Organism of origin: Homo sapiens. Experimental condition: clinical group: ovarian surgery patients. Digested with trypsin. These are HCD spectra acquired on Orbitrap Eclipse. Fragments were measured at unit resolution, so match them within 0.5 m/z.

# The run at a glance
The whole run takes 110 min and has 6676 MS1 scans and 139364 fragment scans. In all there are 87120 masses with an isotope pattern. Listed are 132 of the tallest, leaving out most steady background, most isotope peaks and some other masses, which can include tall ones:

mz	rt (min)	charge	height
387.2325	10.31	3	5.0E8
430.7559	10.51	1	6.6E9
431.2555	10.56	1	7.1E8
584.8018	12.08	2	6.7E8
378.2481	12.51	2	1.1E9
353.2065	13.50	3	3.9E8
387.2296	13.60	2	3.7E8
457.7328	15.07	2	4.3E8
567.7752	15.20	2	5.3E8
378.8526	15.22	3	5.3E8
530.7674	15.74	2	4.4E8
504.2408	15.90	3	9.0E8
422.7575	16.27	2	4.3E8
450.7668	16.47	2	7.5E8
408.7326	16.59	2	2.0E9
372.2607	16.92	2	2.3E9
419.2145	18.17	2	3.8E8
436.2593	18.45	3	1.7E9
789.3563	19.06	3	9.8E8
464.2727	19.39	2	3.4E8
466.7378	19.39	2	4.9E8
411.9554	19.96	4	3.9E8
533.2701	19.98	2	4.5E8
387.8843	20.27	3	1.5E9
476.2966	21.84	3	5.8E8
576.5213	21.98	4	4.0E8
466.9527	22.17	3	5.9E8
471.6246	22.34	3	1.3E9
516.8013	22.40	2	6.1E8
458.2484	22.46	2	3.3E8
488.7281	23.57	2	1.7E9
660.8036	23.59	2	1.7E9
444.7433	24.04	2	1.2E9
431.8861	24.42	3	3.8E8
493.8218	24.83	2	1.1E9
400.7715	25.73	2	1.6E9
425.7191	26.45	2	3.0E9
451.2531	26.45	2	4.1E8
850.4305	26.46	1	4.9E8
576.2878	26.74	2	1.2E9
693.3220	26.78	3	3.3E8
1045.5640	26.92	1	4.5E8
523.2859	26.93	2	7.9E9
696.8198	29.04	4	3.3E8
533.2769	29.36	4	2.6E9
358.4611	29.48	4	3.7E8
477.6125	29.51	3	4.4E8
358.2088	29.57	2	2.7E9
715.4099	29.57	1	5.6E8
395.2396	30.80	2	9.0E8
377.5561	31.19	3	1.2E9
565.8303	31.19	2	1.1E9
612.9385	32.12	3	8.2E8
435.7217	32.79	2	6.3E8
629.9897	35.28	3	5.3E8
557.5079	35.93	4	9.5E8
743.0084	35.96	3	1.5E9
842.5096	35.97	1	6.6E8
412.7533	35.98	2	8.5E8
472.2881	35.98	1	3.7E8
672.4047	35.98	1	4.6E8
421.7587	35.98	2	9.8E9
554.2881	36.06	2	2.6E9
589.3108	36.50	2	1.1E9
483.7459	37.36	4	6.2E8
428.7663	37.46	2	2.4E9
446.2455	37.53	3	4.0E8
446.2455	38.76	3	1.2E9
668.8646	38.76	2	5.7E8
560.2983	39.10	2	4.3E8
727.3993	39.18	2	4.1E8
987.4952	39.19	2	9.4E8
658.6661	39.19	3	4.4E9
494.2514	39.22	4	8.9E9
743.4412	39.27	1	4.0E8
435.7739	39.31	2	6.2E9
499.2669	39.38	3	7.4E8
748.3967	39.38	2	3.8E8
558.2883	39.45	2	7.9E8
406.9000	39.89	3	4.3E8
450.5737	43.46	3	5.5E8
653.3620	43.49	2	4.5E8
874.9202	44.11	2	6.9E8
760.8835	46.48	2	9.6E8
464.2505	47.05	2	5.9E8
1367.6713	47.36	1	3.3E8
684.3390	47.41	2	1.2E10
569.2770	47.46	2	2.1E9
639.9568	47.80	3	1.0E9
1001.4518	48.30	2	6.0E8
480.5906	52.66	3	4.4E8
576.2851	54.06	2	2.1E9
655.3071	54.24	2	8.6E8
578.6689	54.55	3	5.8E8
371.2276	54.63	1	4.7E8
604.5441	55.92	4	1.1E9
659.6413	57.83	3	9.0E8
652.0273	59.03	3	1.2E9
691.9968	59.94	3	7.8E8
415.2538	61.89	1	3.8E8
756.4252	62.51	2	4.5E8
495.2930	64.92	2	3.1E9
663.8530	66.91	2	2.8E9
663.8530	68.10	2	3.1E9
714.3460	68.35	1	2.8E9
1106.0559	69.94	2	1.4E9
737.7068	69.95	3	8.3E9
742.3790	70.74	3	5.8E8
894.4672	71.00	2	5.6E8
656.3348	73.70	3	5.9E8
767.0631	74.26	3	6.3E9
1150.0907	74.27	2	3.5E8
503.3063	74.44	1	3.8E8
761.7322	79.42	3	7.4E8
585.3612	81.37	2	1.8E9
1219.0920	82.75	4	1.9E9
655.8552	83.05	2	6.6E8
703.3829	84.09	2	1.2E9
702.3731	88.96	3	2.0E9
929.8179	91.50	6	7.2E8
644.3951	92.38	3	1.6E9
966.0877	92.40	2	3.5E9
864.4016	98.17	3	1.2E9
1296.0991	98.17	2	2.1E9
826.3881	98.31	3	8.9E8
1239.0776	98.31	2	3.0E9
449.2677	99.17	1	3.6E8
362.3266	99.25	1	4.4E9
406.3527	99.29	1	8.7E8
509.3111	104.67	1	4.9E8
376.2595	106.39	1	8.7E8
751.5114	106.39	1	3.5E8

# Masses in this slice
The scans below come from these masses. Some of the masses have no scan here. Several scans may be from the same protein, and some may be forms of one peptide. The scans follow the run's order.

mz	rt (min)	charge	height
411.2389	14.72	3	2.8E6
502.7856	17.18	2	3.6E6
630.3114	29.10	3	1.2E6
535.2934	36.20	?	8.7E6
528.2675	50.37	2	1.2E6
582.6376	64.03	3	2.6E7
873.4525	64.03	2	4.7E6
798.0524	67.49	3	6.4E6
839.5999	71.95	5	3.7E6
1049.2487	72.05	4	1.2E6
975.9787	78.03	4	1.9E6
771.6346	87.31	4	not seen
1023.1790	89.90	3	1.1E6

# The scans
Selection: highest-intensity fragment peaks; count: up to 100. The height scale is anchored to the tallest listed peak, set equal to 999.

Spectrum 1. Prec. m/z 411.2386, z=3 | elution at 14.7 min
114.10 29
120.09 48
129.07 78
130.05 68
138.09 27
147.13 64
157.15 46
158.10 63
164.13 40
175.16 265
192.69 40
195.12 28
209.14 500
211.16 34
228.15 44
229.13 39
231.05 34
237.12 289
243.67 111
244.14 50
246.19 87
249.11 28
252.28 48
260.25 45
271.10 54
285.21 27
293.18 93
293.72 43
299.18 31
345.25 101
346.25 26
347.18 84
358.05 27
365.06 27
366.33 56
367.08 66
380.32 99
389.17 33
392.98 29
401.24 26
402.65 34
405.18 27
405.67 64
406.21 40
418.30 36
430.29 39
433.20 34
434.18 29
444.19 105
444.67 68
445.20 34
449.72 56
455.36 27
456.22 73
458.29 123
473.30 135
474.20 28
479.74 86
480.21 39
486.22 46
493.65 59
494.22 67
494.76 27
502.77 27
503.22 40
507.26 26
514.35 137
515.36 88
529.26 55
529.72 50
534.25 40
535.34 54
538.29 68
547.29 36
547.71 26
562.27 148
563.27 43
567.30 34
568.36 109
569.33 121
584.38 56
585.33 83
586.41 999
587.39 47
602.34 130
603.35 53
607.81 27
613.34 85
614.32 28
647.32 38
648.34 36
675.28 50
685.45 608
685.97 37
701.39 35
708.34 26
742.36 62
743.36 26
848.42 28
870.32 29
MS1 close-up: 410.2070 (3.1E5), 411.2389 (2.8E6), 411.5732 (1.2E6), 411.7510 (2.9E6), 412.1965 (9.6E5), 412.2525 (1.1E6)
Peaks accounted for: {"175.16": "y1", "246.19": "y2", "345.25": "y3", "473.30": "y4", "237.12": "y4 2+", "602.34": "y5", "701.39": "y6", "848.42": "y7", "380.32": "b6 2+", "444.19": "b7 2+", "585.33": "y5-NH3", "514.35": "b4-NH3", "613.34": "b5-NH3", "120.09": "imm F", "474.20": "y4 isotope", "603.35": "y5 isotope", "614.32": "b5-NH3 isotope"}
Leading candidate: ARRFVEQVAR, very strong, 99%
Protein: Collagen alpha-2(VI) chain (COL6A2, P12110)

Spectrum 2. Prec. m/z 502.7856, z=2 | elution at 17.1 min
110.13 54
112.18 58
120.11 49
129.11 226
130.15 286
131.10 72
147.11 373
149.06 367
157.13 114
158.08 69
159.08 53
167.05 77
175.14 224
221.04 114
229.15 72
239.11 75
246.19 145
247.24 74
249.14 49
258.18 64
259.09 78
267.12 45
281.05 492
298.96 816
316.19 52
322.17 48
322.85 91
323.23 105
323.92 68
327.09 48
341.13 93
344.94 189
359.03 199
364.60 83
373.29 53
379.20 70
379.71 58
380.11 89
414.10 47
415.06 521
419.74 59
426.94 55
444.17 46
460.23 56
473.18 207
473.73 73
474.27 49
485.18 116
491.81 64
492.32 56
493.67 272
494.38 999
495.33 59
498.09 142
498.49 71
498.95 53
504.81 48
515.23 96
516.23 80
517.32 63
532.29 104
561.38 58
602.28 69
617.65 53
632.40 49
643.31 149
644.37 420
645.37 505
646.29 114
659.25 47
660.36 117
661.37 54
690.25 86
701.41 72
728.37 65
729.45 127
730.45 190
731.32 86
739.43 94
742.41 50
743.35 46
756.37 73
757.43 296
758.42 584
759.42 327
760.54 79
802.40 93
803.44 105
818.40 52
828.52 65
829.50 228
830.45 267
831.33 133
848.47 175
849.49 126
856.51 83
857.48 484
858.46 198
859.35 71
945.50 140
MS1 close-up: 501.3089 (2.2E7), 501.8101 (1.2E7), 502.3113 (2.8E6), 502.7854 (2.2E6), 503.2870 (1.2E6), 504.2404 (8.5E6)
Against scan 1, this peptide measures about 227.14 Da lighter. The peaks in common include scan 1's y1, y2, y4, y5, y6 and y7.
Peaks accounted for: {"175.14": "y1", "246.19": "y2", "473.18": "y4", "602.28": "y5", "701.41": "y6", "848.47": "y7", "532.29": "b4", "660.36": "b5", "830.45": "b7", "157.13": "y1-H2O", "229.15": "y2-NH3", "515.23": "b4-NH3", "643.31": "b5-NH3", "742.41": "b6-NH3", "129.11": "a1", "632.40": "a5", "493.67": "prec-H2O 2+", "120.11": "imm F", "661.37": "b5 isotope", "831.33": "b7 isotope"}
Leading candidate: RFVEQVAR, very strong, 99%
Protein: Collagen alpha-2(VI) chain (COL6A2, P12110)

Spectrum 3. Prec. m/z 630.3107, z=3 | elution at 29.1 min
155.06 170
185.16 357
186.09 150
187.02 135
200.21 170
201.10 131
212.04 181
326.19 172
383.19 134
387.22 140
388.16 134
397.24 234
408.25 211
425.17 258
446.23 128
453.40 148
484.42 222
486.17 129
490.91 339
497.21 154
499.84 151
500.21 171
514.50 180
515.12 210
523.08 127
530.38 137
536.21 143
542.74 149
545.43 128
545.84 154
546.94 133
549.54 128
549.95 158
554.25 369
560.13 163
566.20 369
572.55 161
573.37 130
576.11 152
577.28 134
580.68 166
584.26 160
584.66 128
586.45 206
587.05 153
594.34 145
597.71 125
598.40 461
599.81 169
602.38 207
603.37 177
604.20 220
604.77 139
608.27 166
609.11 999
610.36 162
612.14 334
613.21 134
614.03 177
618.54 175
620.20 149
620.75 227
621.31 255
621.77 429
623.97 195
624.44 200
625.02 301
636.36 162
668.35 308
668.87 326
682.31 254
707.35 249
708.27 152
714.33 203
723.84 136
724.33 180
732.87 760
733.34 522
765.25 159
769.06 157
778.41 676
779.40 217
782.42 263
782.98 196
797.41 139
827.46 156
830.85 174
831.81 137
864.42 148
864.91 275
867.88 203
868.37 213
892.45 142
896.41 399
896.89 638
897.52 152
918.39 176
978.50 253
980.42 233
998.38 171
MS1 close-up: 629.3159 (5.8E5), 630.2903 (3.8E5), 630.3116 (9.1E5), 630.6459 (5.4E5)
Peaks accounted for: {"707.35": "y5", "778.41": "y6", "978.50": "y8", "668.35": "y12 2+", "732.87": "y13 2+", "782.42": "y14 2+", "867.88": "y16 2+", "896.89": "y17 2+", "598.40": "y17 3+", "155.06": "b2", "212.04": "b3", "326.19": "b4", "425.17": "b5", "554.25": "b6", "682.31": "b8", "998.38": "b11", "499.84": "b11 2+", "536.21": "b6-H2O", "490.91": "b11-H2O 2+", "779.40": "y6 isotope"}
Leading candidate: PGGNVEGATQSLAEQM(+15.99)RK, very strong, 99%
Protein: Sequestosome-1 (SQSTM1, Q13501)

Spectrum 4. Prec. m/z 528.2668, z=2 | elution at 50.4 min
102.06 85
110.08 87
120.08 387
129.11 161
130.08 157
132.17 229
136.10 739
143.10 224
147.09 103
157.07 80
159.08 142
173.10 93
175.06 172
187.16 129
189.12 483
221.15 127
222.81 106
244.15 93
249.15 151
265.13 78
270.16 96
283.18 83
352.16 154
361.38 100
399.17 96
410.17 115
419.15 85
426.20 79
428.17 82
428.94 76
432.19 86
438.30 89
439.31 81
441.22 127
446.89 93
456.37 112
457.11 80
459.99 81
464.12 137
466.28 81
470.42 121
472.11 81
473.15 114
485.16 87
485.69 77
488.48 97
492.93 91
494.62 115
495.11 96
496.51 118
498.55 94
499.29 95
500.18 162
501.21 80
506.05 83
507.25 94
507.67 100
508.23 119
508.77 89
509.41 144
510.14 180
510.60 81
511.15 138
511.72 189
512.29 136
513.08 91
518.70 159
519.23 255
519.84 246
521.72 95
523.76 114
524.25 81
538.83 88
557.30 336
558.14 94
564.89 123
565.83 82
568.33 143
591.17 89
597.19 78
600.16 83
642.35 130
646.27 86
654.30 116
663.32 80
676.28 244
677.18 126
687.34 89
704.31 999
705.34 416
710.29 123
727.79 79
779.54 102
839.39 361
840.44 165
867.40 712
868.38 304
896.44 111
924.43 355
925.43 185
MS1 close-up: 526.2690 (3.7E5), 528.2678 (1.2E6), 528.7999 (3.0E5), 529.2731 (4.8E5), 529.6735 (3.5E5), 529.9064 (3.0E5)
Peaks accounted for: {"132.17": "y1", "189.12": "y2", "352.16": "y3", "499.29": "y4", "557.30": "b5", "704.31": "b6", "867.40": "b7", "924.43": "b8", "687.34": "b6-NH3", "129.11": "a1", "519.23": "prec-H2O 2+", "120.08": "imm F", "136.10": "imm Y", "558.14": "b5 isotope", "705.34": "b6 isotope", "868.38": "b7 isotope", "925.43": "b8 isotope"}
Leading candidate: RANNTFYGL, very strong, 98%
Protein: Aldehyde dehydrogenase 1A1 (ALDH1A1, P00352)

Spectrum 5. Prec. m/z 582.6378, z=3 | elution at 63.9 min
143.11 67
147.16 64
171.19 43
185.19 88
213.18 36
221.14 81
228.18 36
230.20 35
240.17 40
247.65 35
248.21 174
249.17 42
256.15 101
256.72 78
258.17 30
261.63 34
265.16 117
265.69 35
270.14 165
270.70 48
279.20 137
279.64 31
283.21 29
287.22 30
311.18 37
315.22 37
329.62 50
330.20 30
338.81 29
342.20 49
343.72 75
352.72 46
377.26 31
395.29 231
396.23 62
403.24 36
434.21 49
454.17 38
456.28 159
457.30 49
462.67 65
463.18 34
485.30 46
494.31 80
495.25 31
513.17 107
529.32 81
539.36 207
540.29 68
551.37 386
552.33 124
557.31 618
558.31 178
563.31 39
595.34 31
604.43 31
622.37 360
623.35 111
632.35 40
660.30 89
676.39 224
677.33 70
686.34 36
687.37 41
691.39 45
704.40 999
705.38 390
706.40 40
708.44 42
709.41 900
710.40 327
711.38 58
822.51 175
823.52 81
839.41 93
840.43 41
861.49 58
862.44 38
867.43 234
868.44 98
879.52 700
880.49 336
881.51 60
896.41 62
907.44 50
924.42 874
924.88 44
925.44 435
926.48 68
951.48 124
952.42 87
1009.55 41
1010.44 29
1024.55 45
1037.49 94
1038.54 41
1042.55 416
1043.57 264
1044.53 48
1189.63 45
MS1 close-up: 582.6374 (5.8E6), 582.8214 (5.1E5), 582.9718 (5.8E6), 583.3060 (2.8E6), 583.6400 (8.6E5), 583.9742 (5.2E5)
Relative to scan 4, the neutral mass is about 690.37 Da heavier. Recurring here: scan 4's b5, b6, b7 and b8. Shifted by that mass: that scan's y1 to 822.51 (y8 here), y2 to 879.52 (y9 here), y3 to 1042.55 (y10 here), y4 to 1189.63 (y11 here).
Peaks accounted for: {"147.16": "y1", "248.21": "y2", "395.29": "y3", "494.31": "y4", "551.37": "y5", "622.37": "y6", "709.41": "y7", "822.51": "y8", "879.52": "y9", "1042.55": "y10", "1189.63": "y11", "595.34": "y11 2+", "228.18": "b2", "342.20": "b3", "456.28": "b4", "557.31": "b5", "279.20": "b5 2+", "704.40": "b6", "352.72": "b6 2+", "867.43": "b7", "924.42": "b8", "1037.49": "b9", "230.20": "y2-H2O", "377.26": "y3-H2O", "691.39": "y7-H2O", "539.36": "b5-H2O", "686.34": "b6-H2O", "687.37": "b6-NH3", "529.32": "a5", "839.41": "a7", "676.39": "b13 2+ or a6", "396.23": "y3 isotope", "457.30": "b4 isotope", "495.25": "y4 isotope", "552.33": "y5 isotope", "558.31": "b5 isotope", "623.35": "y6 isotope", "705.38": "b6 isotope", "710.40": "y7 isotope", "823.52": "y8 isotope", "868.44": "b7 isotope", "880.49": "y9 isotope", "1038.54": "b9 isotope", "1043.57": "y10 isotope"}
Leading candidate: RANNTFYGLSAGVFTK, very strong, 99%
Protein: Aldehyde dehydrogenase 1A1 (ALDH1A1, P00352)

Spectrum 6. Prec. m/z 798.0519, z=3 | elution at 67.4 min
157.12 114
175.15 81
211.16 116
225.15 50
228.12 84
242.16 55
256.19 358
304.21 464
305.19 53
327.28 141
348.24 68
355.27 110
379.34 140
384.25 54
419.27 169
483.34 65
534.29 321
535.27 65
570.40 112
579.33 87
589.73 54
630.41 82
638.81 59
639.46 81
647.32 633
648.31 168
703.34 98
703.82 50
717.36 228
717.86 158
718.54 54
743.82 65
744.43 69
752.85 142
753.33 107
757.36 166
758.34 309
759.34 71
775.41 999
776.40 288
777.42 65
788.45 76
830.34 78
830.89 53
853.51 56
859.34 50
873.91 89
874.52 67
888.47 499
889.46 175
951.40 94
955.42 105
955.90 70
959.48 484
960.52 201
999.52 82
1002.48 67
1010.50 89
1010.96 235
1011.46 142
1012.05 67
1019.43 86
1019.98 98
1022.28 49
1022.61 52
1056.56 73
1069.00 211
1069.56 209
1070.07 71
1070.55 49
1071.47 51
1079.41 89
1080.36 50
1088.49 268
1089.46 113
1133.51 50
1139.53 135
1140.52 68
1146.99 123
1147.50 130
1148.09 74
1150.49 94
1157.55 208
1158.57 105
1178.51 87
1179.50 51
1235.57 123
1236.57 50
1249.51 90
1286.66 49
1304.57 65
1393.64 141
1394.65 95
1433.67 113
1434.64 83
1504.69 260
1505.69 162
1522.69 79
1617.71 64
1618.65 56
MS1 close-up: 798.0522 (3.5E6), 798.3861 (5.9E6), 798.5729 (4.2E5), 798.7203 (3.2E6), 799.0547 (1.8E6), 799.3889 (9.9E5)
Peaks accounted for: {"175.15": "y1", "304.21": "y2", "419.27": "y3", "534.29": "y4", "647.32": "y5", "775.41": "y6", "888.47": "y7", "959.48": "y8", "1088.49": "y9", "1235.57": "y10", "1393.64": "y12", "1522.69": "y13", "830.34": "y14 2+", "955.42": "y16 2+", "1019.43": "y17 2+", "1069.00": "y18 2+", "1147.50": "y20 2+", "157.12": "b2", "256.19": "b3", "355.27": "b4", "483.34": "b5", "999.52": "b9", "1056.56": "b10", "1157.55": "b11", "579.33": "b11 2+", "1304.57": "b12", "1433.67": "b13", "717.36": "b13 2+", "1504.69": "b14", "1617.71": "b15", "757.36": "y6-H2O", "758.34": "y6-NH3", "1071.47": "y9-NH3", "1010.50": "y17-H2O 2+", "853.51": "b8-NH3", "1139.53": "b11-H2O", "570.40": "b11-H2O 2+", "1286.66": "b12-H2O", "228.12": "a3", "327.28": "a4", "752.85": "b14 2+ or y13-H2O 2+", "873.91": "y15 2+ or b16 2+", "535.27": "y4 isotope", "648.31": "y5 isotope", "759.34": "y6-NH3 isotope", "776.40": "y6 isotope", "889.46": "y7 isotope", "960.52": "y8 isotope", "1089.46": "y9 isotope", "1158.57": "b11 isotope", "1236.57": "y10 isotope", "1394.65": "y12 isotope", "1434.64": "b13 isotope", "1505.69": "b14 isotope", "1618.65": "b15 isotope"}
Leading candidate: VGVVQYSHEGTFEAIQLDDER, very strong, 99%
Protein: Collagen alpha-2(VI) chain (COL6A2, P12110)

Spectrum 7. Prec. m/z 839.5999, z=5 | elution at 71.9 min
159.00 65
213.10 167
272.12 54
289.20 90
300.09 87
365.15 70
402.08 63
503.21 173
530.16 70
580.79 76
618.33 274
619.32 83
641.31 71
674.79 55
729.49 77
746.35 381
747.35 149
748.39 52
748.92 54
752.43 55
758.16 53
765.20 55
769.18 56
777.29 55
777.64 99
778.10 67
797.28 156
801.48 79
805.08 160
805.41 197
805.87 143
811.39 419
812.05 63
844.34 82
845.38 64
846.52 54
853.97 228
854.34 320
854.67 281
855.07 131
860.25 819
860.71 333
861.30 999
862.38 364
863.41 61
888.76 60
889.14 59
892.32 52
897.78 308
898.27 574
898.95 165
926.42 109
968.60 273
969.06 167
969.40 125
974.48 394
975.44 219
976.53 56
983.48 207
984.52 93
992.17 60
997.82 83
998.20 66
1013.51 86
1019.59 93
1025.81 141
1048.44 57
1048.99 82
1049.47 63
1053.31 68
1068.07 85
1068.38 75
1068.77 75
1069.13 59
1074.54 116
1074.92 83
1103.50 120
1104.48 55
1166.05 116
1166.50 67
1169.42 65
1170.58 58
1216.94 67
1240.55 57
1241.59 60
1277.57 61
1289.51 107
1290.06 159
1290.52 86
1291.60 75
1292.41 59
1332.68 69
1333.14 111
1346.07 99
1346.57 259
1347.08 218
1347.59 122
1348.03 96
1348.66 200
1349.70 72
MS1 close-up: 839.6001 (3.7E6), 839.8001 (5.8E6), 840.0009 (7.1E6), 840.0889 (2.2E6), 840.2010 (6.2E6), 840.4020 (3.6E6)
Peaks accounted for: {"289.20": "y2", "402.08": "y3", "503.21": "y4", "618.33": "y5", "746.35": "y6", "861.30": "y7", "974.48": "y8", "1103.50": "y9", "752.43": "y13 2+", "1048.99": "b18 2+", "777.64": "b20 3+", "811.39": "b21 3+", "1290.06": "b22 2+", "860.25": "b22 3+", "1346.57": "b23 2+", "897.78": "b23 3+", "272.12": "y2-NH3", "844.34": "y7-NH3", "968.60": "y17 2+ or b25 3+", "1166.05": "b20 2+ or y30 3+", "619.32": "y5 isotope", "747.35": "y6 isotope", "862.38": "y7 isotope", "975.44": "y8 isotope", "1104.48": "y9 isotope"}
Leading candidate: EQGLRDIASTPHELYRNDYATM(+15.99)LPDSTEIDQDTINR, very strong, 99%
Protein: Collagen alpha-2(VI) chain (COL6A2, P12110)

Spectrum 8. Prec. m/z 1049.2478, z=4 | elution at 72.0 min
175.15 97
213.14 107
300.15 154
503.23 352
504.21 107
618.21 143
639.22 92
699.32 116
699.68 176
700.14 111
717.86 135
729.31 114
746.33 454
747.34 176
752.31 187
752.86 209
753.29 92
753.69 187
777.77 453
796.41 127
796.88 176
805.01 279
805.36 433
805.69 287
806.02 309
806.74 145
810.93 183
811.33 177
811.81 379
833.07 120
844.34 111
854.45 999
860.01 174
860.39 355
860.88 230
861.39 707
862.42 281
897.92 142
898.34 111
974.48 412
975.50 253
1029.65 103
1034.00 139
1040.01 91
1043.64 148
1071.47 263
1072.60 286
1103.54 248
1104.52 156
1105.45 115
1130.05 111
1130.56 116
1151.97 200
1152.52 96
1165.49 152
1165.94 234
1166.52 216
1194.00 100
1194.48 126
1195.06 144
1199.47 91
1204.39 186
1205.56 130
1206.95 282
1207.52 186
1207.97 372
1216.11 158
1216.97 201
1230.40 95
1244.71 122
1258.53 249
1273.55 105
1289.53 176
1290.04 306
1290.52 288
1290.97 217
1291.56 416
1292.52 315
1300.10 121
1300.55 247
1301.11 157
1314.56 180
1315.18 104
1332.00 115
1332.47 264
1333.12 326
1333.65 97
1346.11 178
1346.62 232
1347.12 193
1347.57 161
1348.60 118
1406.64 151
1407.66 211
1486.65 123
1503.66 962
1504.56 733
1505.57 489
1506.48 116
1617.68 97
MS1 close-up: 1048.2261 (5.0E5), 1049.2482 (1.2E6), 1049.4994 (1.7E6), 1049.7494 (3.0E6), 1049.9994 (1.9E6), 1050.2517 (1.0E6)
Same neutral mass as scan 7, at another charge and at about the same time. Recurring here: that scan's b23 2+, y4, y5, y6, y7, y8, y9 and y13 2+.
Peaks accounted for: {"175.15": "y1", "503.23": "y4", "618.21": "y5", "746.33": "y6", "861.39": "y7", "974.48": "y8", "1103.54": "y9", "1291.56": "y11", "1406.64": "y12", "1503.66": "y13", "752.31": "y13 2+", "699.32": "b6", "1071.47": "b10", "717.86": "b13 2+", "1130.05": "b19 2+", "1165.49": "b20 2+", "777.77": "b20 3+", "1216.11": "b21 2+", "1290.04": "b22 2+", "860.39": "b22 3+", "1346.62": "b23 2+", "729.31": "y6-NH3", "844.34": "y7-NH3", "1273.55": "y11-H2O", "1486.65": "y13-NH3 or b26-H2O 2+", "504.21": "y4 isotope", "747.34": "y6 isotope", "862.42": "y7 isotope", "975.50": "y8 isotope", "1104.52": "y9 isotope", "1292.52": "y11 isotope", "1504.56": "y13 isotope"}
Leading candidate: EQGLRDIASTPHELYRNDYATM(+15.99)LPDSTEIDQDTINR, very strong, 98%
Protein: Collagen alpha-2(VI) chain (COL6A2, P12110)

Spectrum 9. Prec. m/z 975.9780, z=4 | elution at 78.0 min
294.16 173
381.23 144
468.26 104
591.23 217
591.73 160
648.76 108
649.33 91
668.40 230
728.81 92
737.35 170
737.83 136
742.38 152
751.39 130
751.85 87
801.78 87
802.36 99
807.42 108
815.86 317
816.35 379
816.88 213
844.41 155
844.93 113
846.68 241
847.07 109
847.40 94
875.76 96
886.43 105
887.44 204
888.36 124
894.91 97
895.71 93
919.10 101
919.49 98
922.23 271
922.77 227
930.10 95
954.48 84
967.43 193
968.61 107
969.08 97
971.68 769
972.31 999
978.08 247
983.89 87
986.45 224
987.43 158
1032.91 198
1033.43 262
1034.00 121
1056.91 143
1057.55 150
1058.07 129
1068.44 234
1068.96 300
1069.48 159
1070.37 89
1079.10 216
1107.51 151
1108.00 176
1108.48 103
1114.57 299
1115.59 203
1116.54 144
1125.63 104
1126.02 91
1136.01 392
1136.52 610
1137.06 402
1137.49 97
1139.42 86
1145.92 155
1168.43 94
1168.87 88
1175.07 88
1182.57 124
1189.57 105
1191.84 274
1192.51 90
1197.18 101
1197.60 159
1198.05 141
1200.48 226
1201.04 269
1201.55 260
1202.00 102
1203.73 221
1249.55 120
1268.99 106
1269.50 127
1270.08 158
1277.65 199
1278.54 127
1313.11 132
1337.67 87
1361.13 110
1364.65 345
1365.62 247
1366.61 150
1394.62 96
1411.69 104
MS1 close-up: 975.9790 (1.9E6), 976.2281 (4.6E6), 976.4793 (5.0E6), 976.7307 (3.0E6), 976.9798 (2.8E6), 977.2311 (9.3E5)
Peaks accounted for: {"294.16": "y2", "381.23": "y3", "468.26": "y4", "668.40": "y6", "1411.69": "y12", "1056.91": "y18 2+", "1136.52": "y20 2+", "1200.48": "y21 2+", "887.44": "b9", "986.45": "b10", "1114.57": "b11", "1277.65": "b12", "1364.65": "b13", "751.39": "b14 2+", "816.35": "b15 2+", "844.41": "b16 2+", "894.91": "b17 2+", "1068.44": "b20 2+", "1107.51": "y19 2+ or b30 3+", "1394.62": "y12-NH3 or y24 2+", "971.68": "prec-H2O 4+", "888.36": "b9 isotope", "987.43": "b10 isotope", "1115.59": "b11 isotope", "1278.54": "b12 isotope", "1365.62": "b13 isotope"}
Leading candidate: SETGTRVGVVQYSHEGTFEAIQLDDERIDSLSSFK, very strong, 99%
Protein: Collagen alpha-2(VI) chain (COL6A2, P12110)

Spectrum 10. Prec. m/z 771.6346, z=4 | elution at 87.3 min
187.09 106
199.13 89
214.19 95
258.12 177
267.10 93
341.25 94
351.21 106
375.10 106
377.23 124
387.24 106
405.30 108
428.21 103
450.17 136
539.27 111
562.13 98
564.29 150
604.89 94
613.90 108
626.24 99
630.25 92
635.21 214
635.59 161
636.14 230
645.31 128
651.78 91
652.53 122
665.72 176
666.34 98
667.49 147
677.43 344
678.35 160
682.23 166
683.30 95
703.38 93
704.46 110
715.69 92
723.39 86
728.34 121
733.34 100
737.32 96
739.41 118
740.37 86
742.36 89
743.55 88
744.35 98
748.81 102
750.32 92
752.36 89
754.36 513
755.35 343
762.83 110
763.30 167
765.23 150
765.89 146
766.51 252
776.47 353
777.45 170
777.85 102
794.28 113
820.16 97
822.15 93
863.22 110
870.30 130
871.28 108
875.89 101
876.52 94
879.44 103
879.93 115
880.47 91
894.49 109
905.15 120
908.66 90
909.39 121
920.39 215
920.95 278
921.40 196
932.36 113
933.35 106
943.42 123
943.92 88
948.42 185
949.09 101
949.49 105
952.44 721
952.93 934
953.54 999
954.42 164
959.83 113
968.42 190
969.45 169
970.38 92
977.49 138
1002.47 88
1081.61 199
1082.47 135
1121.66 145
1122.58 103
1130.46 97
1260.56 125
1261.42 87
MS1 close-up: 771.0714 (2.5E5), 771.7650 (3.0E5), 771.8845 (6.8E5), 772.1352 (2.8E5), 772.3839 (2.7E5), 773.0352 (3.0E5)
Peaks accounted for: {"948.42": "y8", "1260.56": "y12", "952.93": "y19 2+", "258.12": "b3", "968.42": "b10", "1081.61": "b11", "377.23": "a4", "1082.47": "b11 isotope", "1261.42": "y12 isotope"}
Leading candidate: EAGFPPGVVNIVPGYGPTAGAAISSHM(+15.99)DIDK, very strong, 98%
Protein: Aldehyde dehydrogenase 1A1 (ALDH1A1, P00352)

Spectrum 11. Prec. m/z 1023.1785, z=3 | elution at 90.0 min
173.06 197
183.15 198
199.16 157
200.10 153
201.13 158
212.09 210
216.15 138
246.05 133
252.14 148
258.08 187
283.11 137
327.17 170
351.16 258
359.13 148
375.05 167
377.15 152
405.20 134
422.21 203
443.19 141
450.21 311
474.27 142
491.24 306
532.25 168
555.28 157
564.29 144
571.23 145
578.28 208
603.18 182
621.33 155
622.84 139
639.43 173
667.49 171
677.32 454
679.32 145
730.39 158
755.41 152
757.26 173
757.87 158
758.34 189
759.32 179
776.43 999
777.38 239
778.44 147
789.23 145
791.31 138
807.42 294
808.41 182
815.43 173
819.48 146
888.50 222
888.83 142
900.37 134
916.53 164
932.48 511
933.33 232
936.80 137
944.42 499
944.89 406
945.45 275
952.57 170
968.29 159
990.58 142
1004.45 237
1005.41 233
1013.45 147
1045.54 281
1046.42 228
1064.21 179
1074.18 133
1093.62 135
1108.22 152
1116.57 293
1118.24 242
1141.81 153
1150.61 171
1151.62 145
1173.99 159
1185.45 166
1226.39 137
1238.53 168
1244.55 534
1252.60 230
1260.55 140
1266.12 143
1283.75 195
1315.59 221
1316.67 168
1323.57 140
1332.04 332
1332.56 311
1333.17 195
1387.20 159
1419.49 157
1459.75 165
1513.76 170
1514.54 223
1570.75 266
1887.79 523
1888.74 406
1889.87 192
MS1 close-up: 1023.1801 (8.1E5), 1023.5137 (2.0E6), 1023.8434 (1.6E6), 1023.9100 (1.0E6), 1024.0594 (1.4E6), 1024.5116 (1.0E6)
Relative to scan 10, the neutral mass is about 16.00 Da lighter. Shared peaks include scan 10's b3. Moved by the same mass: that scan's y8 to 932.48, y12 to 1244.55.
Peaks accounted for: {"621.33": "y5", "758.34": "y6", "932.48": "y8", "1045.54": "y9", "1116.57": "y10", "1244.55": "y12", "622.84": "y12 2+", "1315.59": "y13", "1513.76": "y15", "757.26": "y15 2+", "1570.75": "y16", "1887.79": "y19", "944.42": "y19 2+", "1283.75": "y26 2+", "1332.04": "y27 2+", "201.13": "b2", "258.08": "b3", "405.20": "b4", "755.41": "b8", "183.15": "b2-H2O", "173.06": "a2", "377.15": "a4", "474.27": "a5", "933.33": "y8 isotope", "1046.42": "y9 isotope", "1888.74": "y19 isotope"}
Leading candidate: EAGFPPGVVNIVPGYGPTAGAAISSHMDIDK, very strong, 99%
Protein: Aldehyde dehydrogenase 1A1 (ALDH1A1, P00352)

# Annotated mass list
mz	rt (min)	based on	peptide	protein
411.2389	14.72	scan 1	ARRFVEQVAR	COL6A2
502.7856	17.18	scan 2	RFVEQVAR	COL6A2
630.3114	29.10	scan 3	PGGNVEGATQSLAEQM(+15.99)RK	SQSTM1
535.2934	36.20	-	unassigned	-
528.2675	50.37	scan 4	RANNTFYGL	ALDH1A1
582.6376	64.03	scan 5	RANNTFYGLSAGVFTK	ALDH1A1
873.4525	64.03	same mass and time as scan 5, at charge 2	RANNTFYGLSAGVFTK	ALDH1A1
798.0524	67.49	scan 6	VGVVQYSHEGTFEAIQLDDER	COL6A2
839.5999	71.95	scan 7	EQGLRDIASTPHELYRNDYATM(+15.99)LPDSTEIDQDTINR	COL6A2
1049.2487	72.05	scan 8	EQGLRDIASTPHELYRNDYATM(+15.99)LPDSTEIDQDTINR	COL6A2
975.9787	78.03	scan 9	SETGTRVGVVQYSHEGTFEAIQLDDERIDSLSSFK	COL6A2
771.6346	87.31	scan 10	EAGFPPGVVNIVPGYGPTAGAAISSHM(+15.99)DIDK	ALDH1A1
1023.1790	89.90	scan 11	EAGFPPGVVNIVPGYGPTAGAAISSHMDIDK	ALDH1A1

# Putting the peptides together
- Scans 1, 2, 6, 7, 8 and 9: 5 peptides of Collagen alpha-2(VI) chain (COL6A2, P12110). These scans cover residues 198-233, 654-688 and 852-861 of its 1019 residues.
- Scans 4, 5, 10 and 11: 3 peptides of Aldehyde dehydrogenase 1A1 (ALDH1A1, P00352). These scans cover residues 211-241 and 420-435 of its 501 residues.